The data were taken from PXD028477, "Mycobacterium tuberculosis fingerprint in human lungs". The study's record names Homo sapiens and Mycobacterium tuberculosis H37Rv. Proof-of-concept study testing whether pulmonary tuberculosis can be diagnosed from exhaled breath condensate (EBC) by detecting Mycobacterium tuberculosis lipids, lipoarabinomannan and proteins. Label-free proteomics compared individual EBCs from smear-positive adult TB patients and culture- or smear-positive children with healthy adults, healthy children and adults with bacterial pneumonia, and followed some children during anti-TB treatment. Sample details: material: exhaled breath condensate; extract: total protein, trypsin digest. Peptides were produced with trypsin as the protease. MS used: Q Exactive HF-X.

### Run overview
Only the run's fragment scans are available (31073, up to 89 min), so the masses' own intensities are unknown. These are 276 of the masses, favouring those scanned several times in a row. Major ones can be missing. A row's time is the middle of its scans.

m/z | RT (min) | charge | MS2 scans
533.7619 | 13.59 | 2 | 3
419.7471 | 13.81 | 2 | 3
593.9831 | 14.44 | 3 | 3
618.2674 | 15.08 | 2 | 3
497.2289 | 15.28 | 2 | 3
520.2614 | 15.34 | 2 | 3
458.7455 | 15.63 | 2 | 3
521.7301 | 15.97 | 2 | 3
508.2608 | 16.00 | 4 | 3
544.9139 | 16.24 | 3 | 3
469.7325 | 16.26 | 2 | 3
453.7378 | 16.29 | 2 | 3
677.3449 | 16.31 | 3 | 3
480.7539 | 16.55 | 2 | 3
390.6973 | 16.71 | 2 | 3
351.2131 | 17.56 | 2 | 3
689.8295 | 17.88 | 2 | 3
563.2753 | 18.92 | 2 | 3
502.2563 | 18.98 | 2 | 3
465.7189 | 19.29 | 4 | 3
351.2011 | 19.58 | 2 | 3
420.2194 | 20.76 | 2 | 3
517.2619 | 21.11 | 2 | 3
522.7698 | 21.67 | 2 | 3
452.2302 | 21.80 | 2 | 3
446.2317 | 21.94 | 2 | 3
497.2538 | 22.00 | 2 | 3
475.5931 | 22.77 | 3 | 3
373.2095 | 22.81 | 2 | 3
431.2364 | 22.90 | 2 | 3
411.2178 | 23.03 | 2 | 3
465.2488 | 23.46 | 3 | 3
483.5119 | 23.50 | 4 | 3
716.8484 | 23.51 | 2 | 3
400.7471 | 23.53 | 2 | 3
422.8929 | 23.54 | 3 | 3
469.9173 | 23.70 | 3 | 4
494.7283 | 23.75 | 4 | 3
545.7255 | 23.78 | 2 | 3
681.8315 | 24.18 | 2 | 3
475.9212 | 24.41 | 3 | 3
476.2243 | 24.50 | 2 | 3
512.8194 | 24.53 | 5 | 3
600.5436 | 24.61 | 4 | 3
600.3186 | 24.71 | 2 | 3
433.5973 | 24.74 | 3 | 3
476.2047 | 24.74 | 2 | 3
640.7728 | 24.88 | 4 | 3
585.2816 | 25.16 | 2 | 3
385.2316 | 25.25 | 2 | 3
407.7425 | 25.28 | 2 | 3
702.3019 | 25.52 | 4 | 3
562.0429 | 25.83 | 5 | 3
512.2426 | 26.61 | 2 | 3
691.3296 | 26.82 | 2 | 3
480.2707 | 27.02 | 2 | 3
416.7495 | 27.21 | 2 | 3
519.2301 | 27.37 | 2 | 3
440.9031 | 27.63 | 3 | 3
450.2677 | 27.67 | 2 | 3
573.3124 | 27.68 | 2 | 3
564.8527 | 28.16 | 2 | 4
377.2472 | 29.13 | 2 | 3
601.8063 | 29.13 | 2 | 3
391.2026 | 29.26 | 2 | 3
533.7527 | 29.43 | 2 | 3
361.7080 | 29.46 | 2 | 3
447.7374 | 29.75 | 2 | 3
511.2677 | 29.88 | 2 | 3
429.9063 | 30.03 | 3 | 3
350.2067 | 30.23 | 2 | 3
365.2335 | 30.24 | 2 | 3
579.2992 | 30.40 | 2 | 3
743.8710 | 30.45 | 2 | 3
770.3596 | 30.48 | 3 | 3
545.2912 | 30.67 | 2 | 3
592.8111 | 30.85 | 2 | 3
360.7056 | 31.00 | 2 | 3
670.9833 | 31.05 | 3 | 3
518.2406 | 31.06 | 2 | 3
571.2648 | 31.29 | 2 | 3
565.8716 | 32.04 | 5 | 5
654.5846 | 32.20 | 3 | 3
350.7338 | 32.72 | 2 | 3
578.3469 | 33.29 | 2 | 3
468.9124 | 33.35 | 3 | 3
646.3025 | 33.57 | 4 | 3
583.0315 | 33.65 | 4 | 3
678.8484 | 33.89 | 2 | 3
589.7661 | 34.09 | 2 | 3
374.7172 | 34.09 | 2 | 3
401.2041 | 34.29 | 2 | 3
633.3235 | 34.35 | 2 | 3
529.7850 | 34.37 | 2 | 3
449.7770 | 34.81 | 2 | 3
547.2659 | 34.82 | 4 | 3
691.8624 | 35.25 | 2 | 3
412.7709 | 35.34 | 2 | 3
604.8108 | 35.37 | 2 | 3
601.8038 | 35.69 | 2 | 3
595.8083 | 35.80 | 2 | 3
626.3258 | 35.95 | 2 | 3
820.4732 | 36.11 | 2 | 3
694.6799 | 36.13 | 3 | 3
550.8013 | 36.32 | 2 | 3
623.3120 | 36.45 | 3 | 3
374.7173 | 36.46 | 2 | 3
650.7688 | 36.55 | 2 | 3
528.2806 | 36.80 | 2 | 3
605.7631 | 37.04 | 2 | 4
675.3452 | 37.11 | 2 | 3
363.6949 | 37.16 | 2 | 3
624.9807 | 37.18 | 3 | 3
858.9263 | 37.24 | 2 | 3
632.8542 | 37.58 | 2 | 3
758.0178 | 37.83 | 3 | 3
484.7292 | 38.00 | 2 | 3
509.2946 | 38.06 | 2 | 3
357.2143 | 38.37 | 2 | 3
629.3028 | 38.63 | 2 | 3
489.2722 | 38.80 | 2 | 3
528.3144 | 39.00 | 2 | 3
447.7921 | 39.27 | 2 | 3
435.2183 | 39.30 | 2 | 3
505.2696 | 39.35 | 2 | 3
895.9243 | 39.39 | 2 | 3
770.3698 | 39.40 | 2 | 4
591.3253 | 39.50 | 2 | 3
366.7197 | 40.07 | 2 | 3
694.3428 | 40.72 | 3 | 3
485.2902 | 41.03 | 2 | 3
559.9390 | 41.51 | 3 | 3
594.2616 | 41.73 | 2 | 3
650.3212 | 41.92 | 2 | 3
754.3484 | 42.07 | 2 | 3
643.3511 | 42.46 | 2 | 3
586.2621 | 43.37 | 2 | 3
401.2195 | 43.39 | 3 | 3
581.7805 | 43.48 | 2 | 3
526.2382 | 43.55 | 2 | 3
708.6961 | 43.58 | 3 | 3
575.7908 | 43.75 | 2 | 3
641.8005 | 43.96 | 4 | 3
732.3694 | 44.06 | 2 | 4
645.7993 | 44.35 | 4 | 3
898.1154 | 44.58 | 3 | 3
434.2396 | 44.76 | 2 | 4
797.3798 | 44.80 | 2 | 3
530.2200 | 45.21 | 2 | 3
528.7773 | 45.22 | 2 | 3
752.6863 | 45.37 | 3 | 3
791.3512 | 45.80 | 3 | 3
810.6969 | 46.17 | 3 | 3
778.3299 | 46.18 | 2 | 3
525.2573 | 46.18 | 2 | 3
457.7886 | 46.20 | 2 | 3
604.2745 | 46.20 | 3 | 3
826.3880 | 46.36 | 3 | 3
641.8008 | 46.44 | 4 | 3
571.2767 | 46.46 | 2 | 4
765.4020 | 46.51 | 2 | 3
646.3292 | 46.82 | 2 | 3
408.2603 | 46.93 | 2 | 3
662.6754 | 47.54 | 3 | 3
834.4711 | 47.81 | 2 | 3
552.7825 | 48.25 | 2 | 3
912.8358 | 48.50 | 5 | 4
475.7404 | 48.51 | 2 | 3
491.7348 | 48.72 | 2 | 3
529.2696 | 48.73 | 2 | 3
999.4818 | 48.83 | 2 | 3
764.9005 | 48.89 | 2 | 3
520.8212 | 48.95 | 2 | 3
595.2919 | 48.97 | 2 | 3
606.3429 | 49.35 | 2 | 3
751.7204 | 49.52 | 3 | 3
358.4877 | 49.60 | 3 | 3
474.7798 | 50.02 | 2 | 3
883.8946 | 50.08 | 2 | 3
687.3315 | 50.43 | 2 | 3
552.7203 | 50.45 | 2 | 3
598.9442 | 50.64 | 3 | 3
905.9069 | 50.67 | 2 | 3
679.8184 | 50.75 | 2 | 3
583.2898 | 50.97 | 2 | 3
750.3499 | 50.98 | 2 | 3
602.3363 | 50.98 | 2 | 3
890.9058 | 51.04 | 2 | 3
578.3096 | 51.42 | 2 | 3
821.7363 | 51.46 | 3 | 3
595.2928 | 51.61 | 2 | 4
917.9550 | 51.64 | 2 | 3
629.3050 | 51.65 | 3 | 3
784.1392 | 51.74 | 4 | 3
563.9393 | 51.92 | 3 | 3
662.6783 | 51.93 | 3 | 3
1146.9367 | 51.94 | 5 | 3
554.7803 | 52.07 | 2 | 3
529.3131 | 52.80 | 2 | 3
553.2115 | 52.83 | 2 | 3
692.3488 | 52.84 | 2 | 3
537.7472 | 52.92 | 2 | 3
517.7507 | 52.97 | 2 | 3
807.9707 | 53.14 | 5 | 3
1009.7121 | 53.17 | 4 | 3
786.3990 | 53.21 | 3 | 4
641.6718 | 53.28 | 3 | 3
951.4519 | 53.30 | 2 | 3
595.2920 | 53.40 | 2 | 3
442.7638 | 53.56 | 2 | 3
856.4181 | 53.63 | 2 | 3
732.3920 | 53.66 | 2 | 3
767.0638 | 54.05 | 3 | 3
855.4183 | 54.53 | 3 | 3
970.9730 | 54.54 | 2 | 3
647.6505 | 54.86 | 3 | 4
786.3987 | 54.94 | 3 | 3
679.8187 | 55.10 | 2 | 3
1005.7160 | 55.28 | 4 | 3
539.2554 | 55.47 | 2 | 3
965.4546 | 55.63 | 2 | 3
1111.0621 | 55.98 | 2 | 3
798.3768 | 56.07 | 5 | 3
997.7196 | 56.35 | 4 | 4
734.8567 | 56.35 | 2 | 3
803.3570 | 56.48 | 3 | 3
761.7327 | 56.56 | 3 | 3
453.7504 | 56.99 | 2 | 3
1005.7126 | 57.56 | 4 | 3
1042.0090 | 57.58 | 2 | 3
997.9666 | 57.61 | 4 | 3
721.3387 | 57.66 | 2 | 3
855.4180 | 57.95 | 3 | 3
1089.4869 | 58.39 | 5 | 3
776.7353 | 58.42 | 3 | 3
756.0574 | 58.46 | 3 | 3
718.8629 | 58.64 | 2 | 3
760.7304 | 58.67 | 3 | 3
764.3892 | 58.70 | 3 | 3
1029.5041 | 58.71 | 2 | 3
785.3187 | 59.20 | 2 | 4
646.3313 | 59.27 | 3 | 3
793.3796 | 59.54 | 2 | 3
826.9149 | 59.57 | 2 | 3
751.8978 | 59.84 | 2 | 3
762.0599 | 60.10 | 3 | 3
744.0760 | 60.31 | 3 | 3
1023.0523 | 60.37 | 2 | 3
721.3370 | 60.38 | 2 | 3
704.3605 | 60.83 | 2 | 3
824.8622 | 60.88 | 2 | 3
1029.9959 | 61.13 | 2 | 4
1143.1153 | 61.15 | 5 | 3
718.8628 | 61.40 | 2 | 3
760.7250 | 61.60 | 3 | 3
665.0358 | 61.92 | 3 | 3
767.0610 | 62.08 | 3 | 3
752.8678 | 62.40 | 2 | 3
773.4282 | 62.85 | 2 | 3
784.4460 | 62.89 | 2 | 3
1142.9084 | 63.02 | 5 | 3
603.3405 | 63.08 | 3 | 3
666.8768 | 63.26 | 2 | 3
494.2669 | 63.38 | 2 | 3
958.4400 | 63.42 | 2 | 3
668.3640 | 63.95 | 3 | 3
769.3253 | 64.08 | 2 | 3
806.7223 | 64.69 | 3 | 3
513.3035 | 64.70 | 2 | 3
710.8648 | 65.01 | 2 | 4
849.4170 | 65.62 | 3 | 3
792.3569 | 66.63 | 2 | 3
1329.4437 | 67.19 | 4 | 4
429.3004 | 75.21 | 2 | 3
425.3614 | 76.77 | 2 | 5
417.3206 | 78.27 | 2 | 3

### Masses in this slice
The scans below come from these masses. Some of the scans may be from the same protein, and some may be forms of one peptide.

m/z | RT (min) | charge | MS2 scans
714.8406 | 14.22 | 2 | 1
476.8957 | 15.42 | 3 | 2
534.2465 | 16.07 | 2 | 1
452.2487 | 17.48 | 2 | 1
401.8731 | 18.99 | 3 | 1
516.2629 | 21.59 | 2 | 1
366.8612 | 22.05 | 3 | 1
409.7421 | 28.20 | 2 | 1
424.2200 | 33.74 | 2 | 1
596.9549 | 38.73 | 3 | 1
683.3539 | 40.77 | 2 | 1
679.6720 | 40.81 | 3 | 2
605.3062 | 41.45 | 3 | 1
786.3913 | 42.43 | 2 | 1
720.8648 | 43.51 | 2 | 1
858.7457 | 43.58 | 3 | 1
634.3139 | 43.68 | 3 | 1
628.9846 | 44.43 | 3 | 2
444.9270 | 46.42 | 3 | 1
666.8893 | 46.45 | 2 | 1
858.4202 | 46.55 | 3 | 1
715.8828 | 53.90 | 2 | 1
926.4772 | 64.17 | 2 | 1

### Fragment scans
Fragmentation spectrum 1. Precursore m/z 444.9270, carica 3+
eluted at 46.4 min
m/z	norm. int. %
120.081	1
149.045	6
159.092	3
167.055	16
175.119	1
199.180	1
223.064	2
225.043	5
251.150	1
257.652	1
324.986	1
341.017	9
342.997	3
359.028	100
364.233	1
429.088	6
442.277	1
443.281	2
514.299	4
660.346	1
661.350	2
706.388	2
Likeliest peptide: HLLINDLPIER (0.90)
Source protein: Conserved protein (Rv0831c, O53842, Mycobacterium tuberculosis)
Matched peaks: 175.12 y1; 251.15 b2; 257.65 y4^2+; 364.23 b3; 514.30 y4; 706.39 b6

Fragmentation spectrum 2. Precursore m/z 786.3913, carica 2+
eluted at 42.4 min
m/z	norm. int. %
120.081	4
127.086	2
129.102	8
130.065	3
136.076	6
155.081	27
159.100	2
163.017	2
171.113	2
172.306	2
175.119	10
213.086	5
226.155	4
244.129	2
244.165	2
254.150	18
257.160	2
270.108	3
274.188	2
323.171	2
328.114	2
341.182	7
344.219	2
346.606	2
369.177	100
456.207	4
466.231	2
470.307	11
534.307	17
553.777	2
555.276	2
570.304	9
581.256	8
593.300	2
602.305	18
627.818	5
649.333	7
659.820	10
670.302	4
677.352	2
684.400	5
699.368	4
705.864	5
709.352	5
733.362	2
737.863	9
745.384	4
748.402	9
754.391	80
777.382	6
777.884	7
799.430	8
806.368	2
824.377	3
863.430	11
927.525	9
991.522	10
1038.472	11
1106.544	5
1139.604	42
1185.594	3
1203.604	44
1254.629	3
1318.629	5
Likeliest peptide: PGVDPDKDVDIM[+15.9949]VR (0.99)
Source protein: Alpha-crystallin (hspX, P9WMK1, Mycobacterium tuberculosis)
Matched peaks: 127.09 a2; 155.08 b2; 175.12 y1; 213.09 int. DP; 226.16 a3; 244.13 int. DK; 254.15 b3; 257.16 y2-NH3; 274.19 y2; 328.11 int. DPD; 341.18 a4; 369.18 b4; 456.21 int. DPDK; 466.23 b5; 470.31 y4-CH4SO; 534.31 y4; 553.78 y9^2+; 555.28 int. PDKDV; 570.30 y10-CH4SO^2+; 581.26 b6; 593.30 y10-H2O^2+; 602.31 y10^2+; 627.82 y11-CH4SO^2+; 649.33 y5; 659.82 y11^2+; 670.30 int. PDKDVD; 684.40 y6-CH4SO; 705.86 y13-CH4SO^2+; 709.35 b7; 737.86 y13^2+; 748.40 y6; 754.39 precursor-CH4SO^2+; 777.38 precursor-H2O^2+; 777.88 precursor-NH3^2+; 799.43 y7-CH4SO; 806.37 b8-H2O; 824.38 b8; 863.43 y7; 927.53 y8-CH4SO; 991.52 y8; 1038.47 b10; 1106.54 y9; 1139.60 y10-CH4SO; 1185.59 y10-H2O; 1203.60 y10; 1254.63 y11-CH4SO; 1318.63 y11

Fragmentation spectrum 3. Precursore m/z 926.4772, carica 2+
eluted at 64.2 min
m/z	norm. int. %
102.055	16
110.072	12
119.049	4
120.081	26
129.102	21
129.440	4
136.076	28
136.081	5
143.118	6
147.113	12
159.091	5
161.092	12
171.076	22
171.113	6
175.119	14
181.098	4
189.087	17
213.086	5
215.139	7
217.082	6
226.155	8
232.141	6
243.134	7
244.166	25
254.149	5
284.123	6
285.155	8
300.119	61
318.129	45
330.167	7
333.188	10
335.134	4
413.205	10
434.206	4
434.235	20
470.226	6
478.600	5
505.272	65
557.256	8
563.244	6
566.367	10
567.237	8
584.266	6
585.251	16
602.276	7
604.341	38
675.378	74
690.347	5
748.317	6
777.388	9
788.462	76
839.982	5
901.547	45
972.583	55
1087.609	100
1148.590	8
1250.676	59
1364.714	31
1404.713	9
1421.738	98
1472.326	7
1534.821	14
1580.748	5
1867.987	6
Likeliest peptide: TSELGNYDALLAVATTGR (0.99)
Source protein: UPF0603 protein Rv2345 (Rv2345, P9WFJ5, Mycobacterium tuberculosis)
Matched peaks: 102.06 imm. E; 136.08 imm. Y; 143.12 int. LG-CO; 161.09 a2; 171.08 b2-H2O; 171.11 int. LG; 175.12 y1; 189.09 b2; 215.14 int. EL-CO; 217.08 int. SE; 232.14 y2; 243.13 int. EL; 285.16 int. LGN; 300.12 b3-H2O; 318.13 b3; 330.17 int. SEL; 333.19 y3; 335.13 int. GNY; 413.21 b4-H2O; 434.24 y4; 470.23 b5-H2O; 505.27 y5; 584.27 b6-H2O; 585.25 b6-NH3; 602.28 b6; 604.34 y6; 675.38 y7; 748.32 b7-NH3; 788.46 y8; 901.55 y9; 972.58 y10; 1087.61 y11; 1250.68 y12; 1364.71 y13; 1404.71 y14-NH3; 1421.74 y14; 1534.82 y15

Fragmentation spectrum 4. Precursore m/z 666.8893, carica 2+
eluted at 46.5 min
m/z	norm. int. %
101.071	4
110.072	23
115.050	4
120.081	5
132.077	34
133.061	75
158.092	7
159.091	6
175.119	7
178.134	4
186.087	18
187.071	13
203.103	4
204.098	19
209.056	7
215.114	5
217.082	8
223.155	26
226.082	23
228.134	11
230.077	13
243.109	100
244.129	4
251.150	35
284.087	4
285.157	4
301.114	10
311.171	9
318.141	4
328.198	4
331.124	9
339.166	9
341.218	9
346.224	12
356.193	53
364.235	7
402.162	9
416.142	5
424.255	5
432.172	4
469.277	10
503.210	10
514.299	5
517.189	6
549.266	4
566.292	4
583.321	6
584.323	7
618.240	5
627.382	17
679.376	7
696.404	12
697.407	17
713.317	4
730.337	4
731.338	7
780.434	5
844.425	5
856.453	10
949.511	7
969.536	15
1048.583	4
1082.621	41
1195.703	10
The same neutral mass as scan 1, at another charge and at about the same time. Shared peaks include that scan's b2, b3, y1 and y4.
Likeliest peptide: HLLINDLPIER (0.90)
Source protein: Conserved protein (Rv0831c, O53842, Mycobacterium tuberculosis)
Matched peaks: 110.07 imm. H; 158.09 y1-NH3; 175.12 y1; 223.16 a2; 251.15 b2; 341.22 int. LIN; 346.22 b3-H2O; 364.24 b3; 514.30 y4; 627.38 y5; 856.45 y7; 969.54 y8; 1082.62 y9; 1195.70 y10

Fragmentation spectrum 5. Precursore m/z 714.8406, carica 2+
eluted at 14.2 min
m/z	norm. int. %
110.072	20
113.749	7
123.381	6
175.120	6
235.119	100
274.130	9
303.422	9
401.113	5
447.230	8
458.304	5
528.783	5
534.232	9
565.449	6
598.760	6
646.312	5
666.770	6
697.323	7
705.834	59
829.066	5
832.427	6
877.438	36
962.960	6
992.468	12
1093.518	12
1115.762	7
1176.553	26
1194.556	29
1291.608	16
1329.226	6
Likeliest peptide: HPTTDSLTESANR (0.99)
Source protein: Conserved protein (Rv0831c, O53842, Mycobacterium tuberculosis)
Matched peaks: 110.07 imm. H; 175.12 y1; 235.12 b2; 447.23 y4; 534.23 b5-H2O; 646.31 y12^2+; 705.83 precursor-H2O^2+; 877.44 y8; 992.47 y9; 1093.52 y10; 1176.55 y11-H2O; 1194.56 y11; 1291.61 y12

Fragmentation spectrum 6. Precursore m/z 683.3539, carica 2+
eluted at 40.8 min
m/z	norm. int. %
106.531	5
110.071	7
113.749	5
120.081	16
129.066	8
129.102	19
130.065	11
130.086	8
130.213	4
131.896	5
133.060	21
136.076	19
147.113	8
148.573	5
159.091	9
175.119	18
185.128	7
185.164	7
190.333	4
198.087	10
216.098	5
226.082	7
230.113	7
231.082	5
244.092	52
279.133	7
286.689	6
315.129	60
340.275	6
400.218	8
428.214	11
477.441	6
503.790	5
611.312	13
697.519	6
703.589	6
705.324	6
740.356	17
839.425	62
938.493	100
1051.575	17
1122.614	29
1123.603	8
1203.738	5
Likeliest peptide: N[+0.9840]QAIVVETTAYR (0.75); or NQ[+0.9840]AIVVETTAYR (0.25)
Source protein: Conserved protein (Rv0831c, O53842, Mycobacterium tuberculosis)
Matched peaks for the first candidate: 136.08 imm. Y; 175.12 y1; 185.13 int. AI; 216.10 a2; 226.08 b2-H2O; 244.09 b2; 315.13 b3; 400.22 a4; 428.21 b4; 611.31 y5; 740.36 y6; 839.43 y7; 938.49 y8; 1051.58 y9; 1122.61 y10

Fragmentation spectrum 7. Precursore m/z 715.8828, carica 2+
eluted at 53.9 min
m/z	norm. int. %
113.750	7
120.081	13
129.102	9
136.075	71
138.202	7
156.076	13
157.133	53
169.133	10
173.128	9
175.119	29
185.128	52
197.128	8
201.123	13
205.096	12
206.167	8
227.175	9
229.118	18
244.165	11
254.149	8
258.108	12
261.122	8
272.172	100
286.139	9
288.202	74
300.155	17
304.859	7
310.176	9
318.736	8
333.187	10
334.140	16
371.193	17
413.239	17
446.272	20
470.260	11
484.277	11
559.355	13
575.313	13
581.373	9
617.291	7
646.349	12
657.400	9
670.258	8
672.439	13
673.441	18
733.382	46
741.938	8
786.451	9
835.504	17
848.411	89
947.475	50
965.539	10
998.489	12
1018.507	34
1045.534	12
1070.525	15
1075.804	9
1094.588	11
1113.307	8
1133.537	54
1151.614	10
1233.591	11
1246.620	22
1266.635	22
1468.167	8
Likeliest peptide: ALLDAVDSAATDIR (0.90)
Source protein: UPF0603 protein Rv2345 (Rv2345, P9WFJ5, Mycobacterium tuberculosis)
Matched peaks: 157.13 a2; 175.12 y1; 185.13 b2; 201.12 int. LD-CO; 227.18 int. LL; 229.12 int. LD; 286.14 int. DAV; 288.20 y2; 300.16 int. LDA; 413.24 b4; 484.28 b5; 575.31 y5; 646.35 y6; 733.38 y7; 848.41 y8; 947.48 y9; 1018.51 y10; 1133.54 y11; 1246.62 y12

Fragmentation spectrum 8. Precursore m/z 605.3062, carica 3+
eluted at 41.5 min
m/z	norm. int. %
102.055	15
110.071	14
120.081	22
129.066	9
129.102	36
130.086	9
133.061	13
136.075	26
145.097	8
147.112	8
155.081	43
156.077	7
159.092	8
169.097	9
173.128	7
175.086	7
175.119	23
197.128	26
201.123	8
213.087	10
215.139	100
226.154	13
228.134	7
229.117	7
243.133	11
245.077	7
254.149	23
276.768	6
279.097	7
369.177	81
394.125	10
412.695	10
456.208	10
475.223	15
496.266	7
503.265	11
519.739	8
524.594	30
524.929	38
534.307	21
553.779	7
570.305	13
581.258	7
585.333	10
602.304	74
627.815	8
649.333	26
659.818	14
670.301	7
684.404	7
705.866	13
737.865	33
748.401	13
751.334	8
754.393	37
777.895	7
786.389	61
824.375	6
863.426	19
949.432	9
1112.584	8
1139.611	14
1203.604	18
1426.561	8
Against scan 2, the neutral mass is about 242.13 Da heavier. Shared peaks include that scan's y5, y6, y7, y9^2+, y10, y10^2+, y11^2+ and y13^2+.
Likeliest peptide: ELPGVDPDKDVDIM[+15.9949]VR (0.99)
Source protein: Alpha-crystallin (hspX, P9WMK1, Mycobacterium tuberculosis)
Matched peaks: 102.06 a1; 175.12 y1; 215.14 a2; 243.13 b2; 254.15 int. PGV; 369.18 int. PGVD; 456.21 int. DPDK; 475.22 int. VDIM[+15.9949]; 496.27 y8^2+; 524.59 y14^3+; 524.93 y14^3+ iso1; 534.31 y4; 553.78 y9^2+; 570.31 y10-CH4SO^2+; 581.26 int. PGVDPD; 585.33 y5-CH4SO; 602.30 y10^2+; 627.82 y11-CH4SO^2+; 649.33 y5; 659.82 y11^2+; 670.30 int. PDKDVD; 684.40 y6-CH4SO; 705.87 y13-CH4SO^2+; 737.87 y13^2+; 748.40 y6; 754.39 y14-CH4SO^2+; 786.39 y14^2+; 863.43 y7; 1139.61 y10-CH4SO; 1203.60 y10

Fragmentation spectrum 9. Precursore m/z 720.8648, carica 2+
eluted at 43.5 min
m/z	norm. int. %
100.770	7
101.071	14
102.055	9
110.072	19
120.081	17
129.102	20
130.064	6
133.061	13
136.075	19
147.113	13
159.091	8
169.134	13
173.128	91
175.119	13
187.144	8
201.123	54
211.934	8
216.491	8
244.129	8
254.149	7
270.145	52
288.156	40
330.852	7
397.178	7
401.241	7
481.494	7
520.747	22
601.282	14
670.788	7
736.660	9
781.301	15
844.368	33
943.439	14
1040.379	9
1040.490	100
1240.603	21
Likeliest peptide: TVSLPVGADEDD[-18.0106]IK (0.35); or TVSLPVGADED[-18.0106]DIK (0.35); or TVSLPVGADE[-18.0106]DDIK (0.15); or TVSLPVGAD[-18.0106]EDDIK (0.05)
Source protein: Alpha-crystallin (hspX, P9WMK1, Mycobacterium tuberculosis)
Matched peaks for the first candidate: 102.06 imm. E; 129.10 y1-H2O; 147.11 y1; 173.13 a2; 201.12 b2; 254.15 int. PVG; 270.15 b3-H2O; 288.16 b3; 401.24 b4; 520.75 y10^2+; 601.28 y5; 844.37 y8; 943.44 y9; 1040.49 y10; 1240.60 y12

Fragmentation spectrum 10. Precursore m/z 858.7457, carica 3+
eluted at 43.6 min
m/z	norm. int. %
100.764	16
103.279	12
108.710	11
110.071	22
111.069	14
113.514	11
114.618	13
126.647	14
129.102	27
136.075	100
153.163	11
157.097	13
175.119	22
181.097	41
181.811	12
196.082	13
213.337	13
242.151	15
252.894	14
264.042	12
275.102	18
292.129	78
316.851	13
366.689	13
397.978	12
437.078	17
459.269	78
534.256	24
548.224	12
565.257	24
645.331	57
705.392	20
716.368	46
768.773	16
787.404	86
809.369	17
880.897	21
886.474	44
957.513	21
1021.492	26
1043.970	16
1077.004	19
Likeliest peptide: YQIEPALHDGDYSGAAVAAAN[+0.9840]GLNR (0.85)
Source protein: UPF0603 protein Rv2345 (Rv2345, P9WFJ5, Mycobacterium tuberculosis)
Matched peaks: 110.07 imm. H; 136.08 imm. Y; 175.12 y1; 242.15 int. QI; 275.10 b2-NH3; 292.13 b2; 459.27 y4; 534.26 b4; 645.33 y6; 716.37 y7; 787.40 y8; 809.37 b15^2+; 886.47 y9; 957.51 y10; 1077.00 y22-NH3^2+

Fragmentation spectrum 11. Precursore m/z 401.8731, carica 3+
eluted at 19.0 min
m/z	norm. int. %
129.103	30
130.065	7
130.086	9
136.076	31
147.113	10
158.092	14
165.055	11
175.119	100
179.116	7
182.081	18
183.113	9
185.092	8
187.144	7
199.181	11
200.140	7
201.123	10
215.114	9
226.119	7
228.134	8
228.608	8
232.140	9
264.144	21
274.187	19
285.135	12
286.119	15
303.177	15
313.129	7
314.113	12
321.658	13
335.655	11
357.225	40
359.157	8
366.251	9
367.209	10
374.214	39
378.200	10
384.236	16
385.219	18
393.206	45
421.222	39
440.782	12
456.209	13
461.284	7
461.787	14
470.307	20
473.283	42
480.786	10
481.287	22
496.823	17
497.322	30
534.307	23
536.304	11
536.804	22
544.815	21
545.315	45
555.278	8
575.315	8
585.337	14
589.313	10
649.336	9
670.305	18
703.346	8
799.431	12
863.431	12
Compared with scan 2, this peptide measures about 368.17 Da lighter. Recurring here: scan 2's y1, y2, y4, y5 and y7. Shifted by that mass: scan 2's b8 to 456.21 (b4 here), b10 to 670.31 (b6 here).
Likeliest peptide: PDKDVDIM[+15.9949]VR (0.99)
Source protein: Alpha-crystallin (hspX, P9WMK1, Mycobacterium tuberculosis)
Matched peaks: 158.09 y1-NH3; 175.12 y1; 185.09 a2; 228.61 b4^2+; 274.19 y2; 335.66 b6^2+; 357.23 y3-CH4SO; 359.16 int. DKD; 421.22 y3; 456.21 b4; 470.31 y4-CH4SO; 534.31 y4; 555.28 b5; 585.34 y5-CH4SO; 649.34 y5; 670.31 b6; 799.43 y7-CH4SO; 863.43 y7

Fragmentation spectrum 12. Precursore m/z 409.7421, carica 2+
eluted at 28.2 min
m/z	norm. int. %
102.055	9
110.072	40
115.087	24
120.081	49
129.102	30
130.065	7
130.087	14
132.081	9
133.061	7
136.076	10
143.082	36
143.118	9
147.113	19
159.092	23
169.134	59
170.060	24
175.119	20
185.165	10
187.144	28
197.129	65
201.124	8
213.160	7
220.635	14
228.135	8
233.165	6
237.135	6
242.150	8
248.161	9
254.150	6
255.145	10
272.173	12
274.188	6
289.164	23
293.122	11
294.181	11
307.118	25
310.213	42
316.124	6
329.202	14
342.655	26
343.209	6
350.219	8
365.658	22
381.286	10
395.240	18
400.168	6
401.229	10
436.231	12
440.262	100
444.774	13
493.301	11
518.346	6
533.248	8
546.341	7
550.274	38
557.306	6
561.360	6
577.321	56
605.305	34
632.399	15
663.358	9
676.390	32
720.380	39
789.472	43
Likeliest peptide: WATVITK (0.90)
Source protein: Uncharacterized protein Rv2574 (Rv2574, P9WL87, Mycobacterium tuberculosis)
Matched peaks: 129.10 y1-H2O; 130.09 y1-NH3; 147.11 y1; 159.09 imm. W; 248.16 y2; 401.23 precursor-NH3^2+; 561.36 y5; 632.40 y6
Probable second peptide in the scan: AAVPVLVHPAPR (3+), giving 143.08 b2; 175.12 y1; 242.15 b3; 272.17 y2; 343.21 y3; 440.26 y4; 577.32 y5; 676.39 y6; 789.47 y7

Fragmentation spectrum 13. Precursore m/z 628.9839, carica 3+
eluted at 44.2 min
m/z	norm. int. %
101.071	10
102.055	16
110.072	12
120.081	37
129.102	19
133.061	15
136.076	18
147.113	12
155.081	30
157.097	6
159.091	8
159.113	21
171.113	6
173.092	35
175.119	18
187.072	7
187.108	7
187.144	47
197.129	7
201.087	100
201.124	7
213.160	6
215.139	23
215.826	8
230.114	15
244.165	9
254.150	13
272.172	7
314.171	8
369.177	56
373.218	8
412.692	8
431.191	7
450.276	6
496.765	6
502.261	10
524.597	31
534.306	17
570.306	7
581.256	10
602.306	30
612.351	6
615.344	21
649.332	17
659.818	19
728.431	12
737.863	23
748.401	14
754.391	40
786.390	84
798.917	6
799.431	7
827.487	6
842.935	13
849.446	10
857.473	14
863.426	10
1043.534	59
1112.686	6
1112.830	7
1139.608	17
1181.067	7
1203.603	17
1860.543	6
Against scan 8, the neutral mass is about 71.03 Da heavier. The peaks in common include scan 8's y6, y7, y10, y10^2+, y11^2+, y13^2+, y14^2+ and y14^3+. Shifted by that mass: that scan's b2 to 314.17 (b3 here).
Likeliest peptide: AELPGVDPDKDVDIM[+15.9949]VR (0.99)
Source protein: Alpha-crystallin (hspX, P9WMK1, Mycobacterium tuberculosis)
Matched peaks: 102.06 imm. E; 173.09 a2; 175.12 y1; 201.09 b2; 254.15 int. PGV; 314.17 b3; 369.18 int. PGVD; 524.60 y14^3+; 534.31 y4; 570.31 y10-CH4SO^2+; 581.26 int. PGVDPD; 602.31 y10^2+; 649.33 y5; 659.82 y11^2+; 737.86 y13^2+; 748.40 y6; 754.39 y14-CH4SO^2+; 786.39 y14^2+; 799.43 y7-CH4SO; 842.94 y15^2+; 863.43 y7; 1139.61 y10-CH4SO; 1203.60 y10
Probable second peptide in the scan: TLGEELLEPTR (2+), giving 215.14 b2; 373.22 y3; 502.26 y4; 615.34 y5; 728.43 y6; 857.47 y7; 1043.53 y9

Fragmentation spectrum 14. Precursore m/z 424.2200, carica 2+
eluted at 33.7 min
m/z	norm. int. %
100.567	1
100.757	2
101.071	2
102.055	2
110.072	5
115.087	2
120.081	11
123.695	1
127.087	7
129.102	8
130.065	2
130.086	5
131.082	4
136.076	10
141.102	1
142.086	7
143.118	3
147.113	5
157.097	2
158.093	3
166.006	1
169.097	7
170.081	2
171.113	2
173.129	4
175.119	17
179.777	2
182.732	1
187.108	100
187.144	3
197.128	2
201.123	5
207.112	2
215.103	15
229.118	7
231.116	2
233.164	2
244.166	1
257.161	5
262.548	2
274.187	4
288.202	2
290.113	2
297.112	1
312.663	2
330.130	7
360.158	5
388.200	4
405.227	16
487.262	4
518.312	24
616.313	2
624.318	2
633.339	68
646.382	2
Likeliest peptide: DVDIMVR (0.99)
Source protein: Alpha-crystallin (hspX, P9WMK1, Mycobacterium tuberculosis)
Matched peaks: 158.09 y1-NH3; 175.12 y1; 187.11 a2; 201.12 int. DI-CO; 215.10 b2; 229.12 int. DI; 231.12 int. MV; 257.16 y2-NH3; 274.19 y2; 330.13 b3; 360.16 int. DIM; 388.20 y3-NH3; 405.23 y3; 518.31 y4; 616.31 y5-NH3; 633.34 y5

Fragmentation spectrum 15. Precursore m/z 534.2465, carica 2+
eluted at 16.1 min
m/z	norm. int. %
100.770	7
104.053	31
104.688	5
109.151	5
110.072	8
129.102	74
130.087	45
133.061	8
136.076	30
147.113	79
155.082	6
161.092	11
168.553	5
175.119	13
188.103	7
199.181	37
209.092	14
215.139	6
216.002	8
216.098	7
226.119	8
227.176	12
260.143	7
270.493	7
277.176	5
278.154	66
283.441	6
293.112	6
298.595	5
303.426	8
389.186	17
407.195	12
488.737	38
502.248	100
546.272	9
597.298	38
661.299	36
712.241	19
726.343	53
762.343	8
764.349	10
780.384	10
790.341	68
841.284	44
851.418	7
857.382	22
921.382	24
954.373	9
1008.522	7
Likeliest peptide: M[+15.9949]RLEDEMK (0.99)
Source protein: Alpha-crystallin (hspX, P9WMK1, Mycobacterium tuberculosis)
Matched peaks: 104.05 imm. M; 129.10 y1-H2O; 130.09 y1-NH3; 147.11 y1; 260.14 y2-H2O; 278.15 y2; 389.19 y3-H2O; 407.20 y3; 502.25 precursor-CH4SO^2+; 546.27 b4; 597.30 b5-CH4SO; 661.30 b5; 726.34 b6-CH4SO; 762.34 a6; 764.35 y6; 790.34 b6; 857.38 b7-CH4SO; 921.38 b7

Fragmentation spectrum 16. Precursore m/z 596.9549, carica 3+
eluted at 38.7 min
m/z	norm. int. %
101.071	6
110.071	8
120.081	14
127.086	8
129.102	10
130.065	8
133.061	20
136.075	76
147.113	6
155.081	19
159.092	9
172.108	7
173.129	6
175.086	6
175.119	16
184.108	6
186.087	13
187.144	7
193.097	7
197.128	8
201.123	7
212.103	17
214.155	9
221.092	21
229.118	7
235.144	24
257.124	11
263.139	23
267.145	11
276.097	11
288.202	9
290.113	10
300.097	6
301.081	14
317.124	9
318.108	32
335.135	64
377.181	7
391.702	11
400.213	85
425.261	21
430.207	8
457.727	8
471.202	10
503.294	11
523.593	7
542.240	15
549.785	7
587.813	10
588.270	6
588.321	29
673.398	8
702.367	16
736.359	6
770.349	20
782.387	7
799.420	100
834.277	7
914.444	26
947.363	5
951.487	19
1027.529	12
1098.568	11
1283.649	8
Likeliest peptide: YGPGMGQALDPNYHLR (0.99)
Source protein: Conserved protein (Rv0831c, O53842, Mycobacterium tuberculosis)
Matched peaks: 101.07 imm. Q; 110.07 imm. H; 127.09 int. GP-CO; 136.08 imm. Y; 155.08 int. GP; 175.12 y1; 184.11 int. PN-CO; 186.09 int. GQ; 193.10 a2; 201.12 int. LD-CO; 212.10 int. PN; 221.09 b2; 229.12 int. LD; 257.12 int. GQA; 288.20 y2; 391.70 y6-NH3^2+; 400.21 y6^2+; 425.26 y3; 457.73 y7^2+; 471.20 int. PGMGQ; 523.59 y14^3+; 542.24 int. PGMGQA; 549.79 y9^2+; 588.32 y4; 702.37 y5; 736.36 y13^2+; 782.39 y6-NH3; 799.42 y6; 914.44 y7; 1027.53 y8; 1098.57 y9; 1283.65 y11

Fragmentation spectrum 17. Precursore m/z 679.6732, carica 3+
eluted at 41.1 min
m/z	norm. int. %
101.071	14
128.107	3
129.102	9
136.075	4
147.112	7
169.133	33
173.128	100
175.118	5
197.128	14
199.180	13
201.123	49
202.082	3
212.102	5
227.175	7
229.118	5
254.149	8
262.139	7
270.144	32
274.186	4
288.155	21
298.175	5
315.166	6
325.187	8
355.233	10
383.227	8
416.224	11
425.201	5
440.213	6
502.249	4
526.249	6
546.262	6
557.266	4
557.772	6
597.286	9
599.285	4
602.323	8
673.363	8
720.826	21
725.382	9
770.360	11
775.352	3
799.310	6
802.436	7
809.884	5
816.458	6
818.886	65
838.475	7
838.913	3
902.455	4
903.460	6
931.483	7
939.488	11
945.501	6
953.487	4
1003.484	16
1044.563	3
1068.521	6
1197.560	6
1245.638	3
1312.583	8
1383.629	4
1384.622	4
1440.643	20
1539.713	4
Likeliest peptide: TVSLPVGADEDDIKATYDK (0.99)
Source protein: Alpha-crystallin (hspX, P9WMK1, Mycobacterium tuberculosis)
Matched peaks: 129.10 y1-H2O; 136.08 imm. Y; 147.11 y1; 169.13 int. PV-CO; 173.13 a2; 197.13 int. PV; 201.12 b2; 229.12 int. DI; 254.15 int. PVG; 262.14 y2; 270.14 b3-H2O; 288.16 b3; 298.18 int. SLP; 325.19 int. PVGA; 383.23 b4-H2O; 425.20 y3; 440.21 int. PVGAD; 526.25 y4; 597.29 y5; 599.29 y10^2+; 720.83 y13^2+; 725.38 y6; 770.36 y14^2+; 809.88 y15-H2O^2+; 818.89 y15^2+; 953.49 y8; 1068.52 y9; 1197.56 y10; 1312.58 y11; 1383.63 y12; 1384.62 y12 iso1; 1440.64 y13; 1539.71 y14

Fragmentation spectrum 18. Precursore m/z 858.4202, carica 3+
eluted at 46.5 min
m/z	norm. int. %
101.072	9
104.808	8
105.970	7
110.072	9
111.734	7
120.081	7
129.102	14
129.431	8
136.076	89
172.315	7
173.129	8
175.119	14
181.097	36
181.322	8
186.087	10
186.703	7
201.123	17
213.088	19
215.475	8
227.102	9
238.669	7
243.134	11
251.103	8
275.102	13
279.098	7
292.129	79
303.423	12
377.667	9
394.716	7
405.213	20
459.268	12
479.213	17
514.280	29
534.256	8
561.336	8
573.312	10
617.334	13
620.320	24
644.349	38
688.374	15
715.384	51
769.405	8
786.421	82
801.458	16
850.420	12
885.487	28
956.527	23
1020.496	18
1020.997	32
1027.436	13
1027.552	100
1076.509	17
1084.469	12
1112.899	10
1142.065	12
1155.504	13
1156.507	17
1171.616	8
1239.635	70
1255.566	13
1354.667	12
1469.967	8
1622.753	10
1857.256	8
Against scan 10, this peptide measures about 0.98 Da lighter. Shared peaks include scan 10's b2, b4, y1 and y4. Moved by the same mass: scan 10's y6 to 644.35, y7 to 715.38, y8 to 786.42, y9 to 885.49, y10 to 956.53.
Likeliest peptide: YQIEPALHDGDYSGAAVAAANGLNR (0.99)
Source protein: UPF0603 protein Rv2345 (Rv2345, P9WFJ5, Mycobacterium tuberculosis)
Matched peaks: 101.07 imm. Q; 110.07 imm. H; 136.08 imm. Y; 175.12 y1; 186.09 int. AN; 227.10 int. EP; 243.13 int. IE; 251.10 int. YS; 275.10 b2-NH3; 279.10 int. DY; 292.13 b2; 405.21 b3; 459.27 y4; 514.28 y11^2+; 534.26 b4; 573.31 y5; 644.35 y6; 715.38 y7; 786.42 y8; 885.49 y9; 956.53 y10; 1020.50 y21^2+; 1021.00 y21^2+ iso1; 1076.51 y22-NH3^2+; 1171.62 y13

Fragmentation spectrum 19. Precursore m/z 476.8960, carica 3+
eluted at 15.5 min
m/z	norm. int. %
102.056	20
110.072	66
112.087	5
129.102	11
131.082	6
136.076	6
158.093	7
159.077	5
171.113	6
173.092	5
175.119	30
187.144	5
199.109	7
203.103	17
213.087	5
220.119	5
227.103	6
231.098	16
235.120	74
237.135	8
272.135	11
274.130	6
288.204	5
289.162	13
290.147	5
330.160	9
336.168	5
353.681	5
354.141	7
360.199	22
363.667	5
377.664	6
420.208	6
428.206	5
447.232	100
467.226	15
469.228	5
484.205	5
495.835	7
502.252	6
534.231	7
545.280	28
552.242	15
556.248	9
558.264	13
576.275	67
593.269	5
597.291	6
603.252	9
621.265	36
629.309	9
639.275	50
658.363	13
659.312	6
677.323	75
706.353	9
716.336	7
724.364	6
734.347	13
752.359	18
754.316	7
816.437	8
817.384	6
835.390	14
The same neutral mass as scan 5, at another charge. The peaks in common include that scan's b2, y1 and y4.
Likeliest peptide: HPTTDSLTESANR (0.99)
Source protein: Conserved protein (Rv0831c, O53842, Mycobacterium tuberculosis)
Matched peaks: 102.06 imm. E; 110.07 imm. H; 112.09 imm. R-NH3; 131.08 int. SA-CO; 158.09 y1-NH3; 159.08 int. SA; 171.11 int. PT-CO; 175.12 y1; 199.11 int. PT; 203.10 int. TT; 213.09 int. TE-H2O; 231.10 int. TE; 235.12 b2; 272.14 y2-NH3; 289.16 y2; 330.16 y6-H2O^2+; 336.17 b3; 360.20 y3; 447.23 y4; 534.23 b5-H2O; 552.24 b5; 558.26 y5-H2O; 576.28 y5; 621.27 b6-H2O; 639.28 b6; 659.31 y6-H2O; 677.32 y6; 724.36 a7; 734.35 b7-H2O; 752.36 b7; 835.39 b8-H2O

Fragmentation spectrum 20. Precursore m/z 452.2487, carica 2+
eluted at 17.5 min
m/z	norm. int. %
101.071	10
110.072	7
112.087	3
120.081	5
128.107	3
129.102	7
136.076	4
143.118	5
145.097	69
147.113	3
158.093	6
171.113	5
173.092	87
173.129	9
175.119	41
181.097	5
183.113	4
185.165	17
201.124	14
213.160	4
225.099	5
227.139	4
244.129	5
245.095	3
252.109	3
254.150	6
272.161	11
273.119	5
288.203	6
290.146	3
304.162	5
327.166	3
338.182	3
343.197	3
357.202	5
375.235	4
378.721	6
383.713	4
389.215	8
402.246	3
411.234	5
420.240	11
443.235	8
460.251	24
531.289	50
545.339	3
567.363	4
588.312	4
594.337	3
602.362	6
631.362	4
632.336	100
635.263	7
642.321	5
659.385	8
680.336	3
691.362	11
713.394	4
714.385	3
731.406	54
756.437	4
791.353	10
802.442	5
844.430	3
Likeliest peptide: TAVTAAVDR (0.99)
Source protein: UPF0603 protein Rv2345 (Rv2345, P9WFJ5, Mycobacterium tuberculosis)
Matched peaks: 112.09 imm. R-NH3; 143.12 int. AV-CO; 145.10 a2; 158.09 y1-NH3; 171.11 int. AV; 173.09 b2; 173.13 int. VT-CO; 175.12 y1; 183.11 int. VT-H2O; 201.12 int. VT; 244.13 int. TAA; 254.15 b3-H2O; 272.16 b3; 273.12 y2-NH3; 290.15 y2; 343.20 int. AVTA; 357.20 y7-H2O^2+; 389.22 y3; 460.25 y4; 531.29 y5; 632.34 y6; 713.39 y7-H2O; 714.39 y7-NH3; 731.41 y7; 802.44 y8

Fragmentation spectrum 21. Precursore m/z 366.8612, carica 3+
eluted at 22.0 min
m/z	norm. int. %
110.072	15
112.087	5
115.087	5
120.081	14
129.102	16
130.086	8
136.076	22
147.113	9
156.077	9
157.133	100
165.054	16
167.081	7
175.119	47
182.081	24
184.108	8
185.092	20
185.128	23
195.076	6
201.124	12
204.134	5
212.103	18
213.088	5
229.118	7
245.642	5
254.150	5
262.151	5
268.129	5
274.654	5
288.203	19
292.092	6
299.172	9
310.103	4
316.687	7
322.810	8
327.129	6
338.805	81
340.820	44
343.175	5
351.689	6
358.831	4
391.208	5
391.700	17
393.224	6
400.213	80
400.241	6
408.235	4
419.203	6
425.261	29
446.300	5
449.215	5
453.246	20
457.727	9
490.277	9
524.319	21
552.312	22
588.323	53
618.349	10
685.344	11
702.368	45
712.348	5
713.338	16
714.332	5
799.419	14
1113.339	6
Against scan 16, this peptide measures about 690.28 Da lighter. Recurring here: scan 16's y1, y2, y3, y4, y5, y6, y6^2+ and y7^2+.
Likeliest peptide: ALDPNYHLR (0.99)
Source protein: Conserved protein (Rv0831c, O53842, Mycobacterium tuberculosis)
Matched peaks: 110.07 imm. H; 112.09 imm. R-NH3; 136.08 imm. Y; 157.13 a2; 175.12 y1; 184.11 int. PN-CO; 185.09 int. DP-CO; 185.13 b2; 201.12 int. LD-CO; 212.10 int. PN; 213.09 int. DP; 229.12 int. LD; 288.20 y2; 327.13 int. DPN; 343.18 y5-NH3^2+; 351.69 y5^2+; 391.70 y6-NH3^2+; 400.21 y6^2+; 408.24 y3-NH3; 425.26 y3; 449.22 y7-NH3^2+; 457.73 y7^2+; 588.32 y4; 685.34 y5-NH3; 702.37 y5; 799.42 y6

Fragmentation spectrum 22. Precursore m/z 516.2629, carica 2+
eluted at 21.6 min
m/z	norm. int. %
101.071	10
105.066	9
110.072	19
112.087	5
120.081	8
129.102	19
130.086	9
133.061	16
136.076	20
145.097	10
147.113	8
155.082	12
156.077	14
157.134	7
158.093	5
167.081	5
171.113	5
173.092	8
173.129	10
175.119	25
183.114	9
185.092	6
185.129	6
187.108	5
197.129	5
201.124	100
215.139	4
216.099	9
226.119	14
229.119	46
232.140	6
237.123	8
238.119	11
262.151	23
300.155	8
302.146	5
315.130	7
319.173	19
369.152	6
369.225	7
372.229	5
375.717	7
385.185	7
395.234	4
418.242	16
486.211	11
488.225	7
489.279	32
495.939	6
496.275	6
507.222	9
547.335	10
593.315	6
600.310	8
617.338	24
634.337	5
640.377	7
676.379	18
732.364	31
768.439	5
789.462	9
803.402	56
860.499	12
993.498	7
Likeliest peptide: DLADQAVSGR (0.90)
Source protein: UPF0603 protein Rv2345 (Rv2345, P9WFJ5, Mycobacterium tuberculosis)
Matched peaks: 101.07 imm. Q; 112.09 imm. R-NH3; 157.13 int. LA-CO; 158.09 y1-NH3; 171.11 int. AV; 175.12 y1; 185.13 int. LA; 187.11 int. VS; 201.12 a2; 229.12 b2; 232.14 y2; 300.16 b3; 302.15 y3-NH3; 315.13 int. ADQ; 319.17 y3; 418.24 y4; 489.28 y5; 600.31 y6-NH3; 617.34 y6; 732.36 y7; 803.40 y8

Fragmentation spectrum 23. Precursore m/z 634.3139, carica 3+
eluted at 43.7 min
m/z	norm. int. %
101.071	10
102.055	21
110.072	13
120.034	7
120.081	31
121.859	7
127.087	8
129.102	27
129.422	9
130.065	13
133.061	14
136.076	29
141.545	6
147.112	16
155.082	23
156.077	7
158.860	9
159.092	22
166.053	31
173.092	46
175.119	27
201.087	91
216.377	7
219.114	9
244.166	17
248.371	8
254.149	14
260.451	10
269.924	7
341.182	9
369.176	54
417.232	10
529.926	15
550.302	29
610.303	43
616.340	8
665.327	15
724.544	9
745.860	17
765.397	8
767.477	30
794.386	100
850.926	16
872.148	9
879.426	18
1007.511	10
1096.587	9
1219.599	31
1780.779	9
Relative to scan 13, this peptide measures about 15.99 Da heavier. Shared peaks include scan 13's b2 and y1. Moved by the same mass, divided by the ion's charge: that scan's y4 to 550.30, y5 to 665.33, y7 to 879.43, y10 to 1219.60, y10^2+ to 610.30.
Likeliest peptide: AELPGVDPDKDVDIM[+31.9898]VR (0.85)
Source protein: Alpha-crystallin (hspX, P9WMK1, Mycobacterium tuberculosis)
Matched peaks: 102.06 imm. E; 127.09 int. PG-CO; 155.08 int. PG; 173.09 a2; 175.12 y1; 201.09 b2; 219.11 y3^2+; 254.15 int. PGV; 341.18 int. PDK; 369.18 int. PGVD; 529.93 y14^3+; 550.30 y4; 610.30 y10^2+; 665.33 y5; 745.86 y13^2+; 794.39 y14^2+; 850.93 y15^2+; 879.43 y7; 1007.51 y8; 1219.60 y10

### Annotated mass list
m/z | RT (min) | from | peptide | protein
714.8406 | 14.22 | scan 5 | HPTTDSLTESANR | Conserved protein (O53842)
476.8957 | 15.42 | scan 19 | HPTTDSLTESANR | Conserved protein (O53842)
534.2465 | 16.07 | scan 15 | M[+15.9949]RLEDEMK | hspX
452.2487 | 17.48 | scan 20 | TAVTAAVDR | Rv2345
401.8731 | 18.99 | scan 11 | PDKDVDIM[+15.9949]VR | hspX
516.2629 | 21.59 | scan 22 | DLADQAVSGR | Rv2345
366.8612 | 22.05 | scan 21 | ALDPNYHLR | Conserved protein (O53842)
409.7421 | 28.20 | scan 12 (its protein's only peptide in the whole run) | WATVITK | Rv2574 (rests on one peptide)
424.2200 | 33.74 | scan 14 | DVDIMVR | hspX
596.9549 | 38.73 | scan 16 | YGPGMGQALDPNYHLR | Conserved protein (O53842)
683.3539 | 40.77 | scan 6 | N[+0.9840]QAIVVETTAYR (site uncertain) | Conserved protein (O53842)
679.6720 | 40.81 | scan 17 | TVSLPVGADEDDIKATYDK | hspX
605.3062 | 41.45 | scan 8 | ELPGVDPDKDVDIM[+15.9949]VR | hspX
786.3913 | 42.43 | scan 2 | PGVDPDKDVDIM[+15.9949]VR | hspX
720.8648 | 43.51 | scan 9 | TVSLPVGADEDD[-18.0106]IK (site uncertain) | hspX
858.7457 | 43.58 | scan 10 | YQIEPALHDGDYSGAAVAAAN[+0.9840]GLNR | Rv2345
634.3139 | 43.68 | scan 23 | AELPGVDPDKDVDIM[+31.9898]VR | hspX
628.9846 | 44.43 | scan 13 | AELPGVDPDKDVDIM[+15.9949]VR | hspX
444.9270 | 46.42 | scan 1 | HLLINDLPIER | Conserved protein (O53842)
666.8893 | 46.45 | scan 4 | HLLINDLPIER | Conserved protein (O53842)
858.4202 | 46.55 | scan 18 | YQIEPALHDGDYSGAAVAAANGLNR | Rv2345
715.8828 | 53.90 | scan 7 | ALLDAVDSAATDIR | Rv2345
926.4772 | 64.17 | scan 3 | TSELGNYDALLAVATTGR | Rv2345

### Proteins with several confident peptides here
- Scans 1, 4, 5, 6, 16, 19 and 21: 5 peptides of Conserved protein (Rv0831c, O53842, Mycobacterium tuberculosis). These scans cover residues 25-37, 41-51, 90-101 and 192-207 of its 271 residues.
- Scans 2, 8, 9, 11, 13, 14, 15, 17 and 23: 8 peptides of Alpha-crystallin (hspX, P9WMK1, Mycobacterium tuberculosis). These scans cover residues 40-47, 55-71 and 101-119 of its 144 residues.
- Scans 3, 7, 10, 18, 20 and 22: 5 peptides of UPF0603 protein Rv2345 (Rv2345, P9WFJ5, Mycobacterium tuberculosis). These scans cover residues 49-57, 89-106, 130-154, 383-392 and 412-425 of its 660 residues.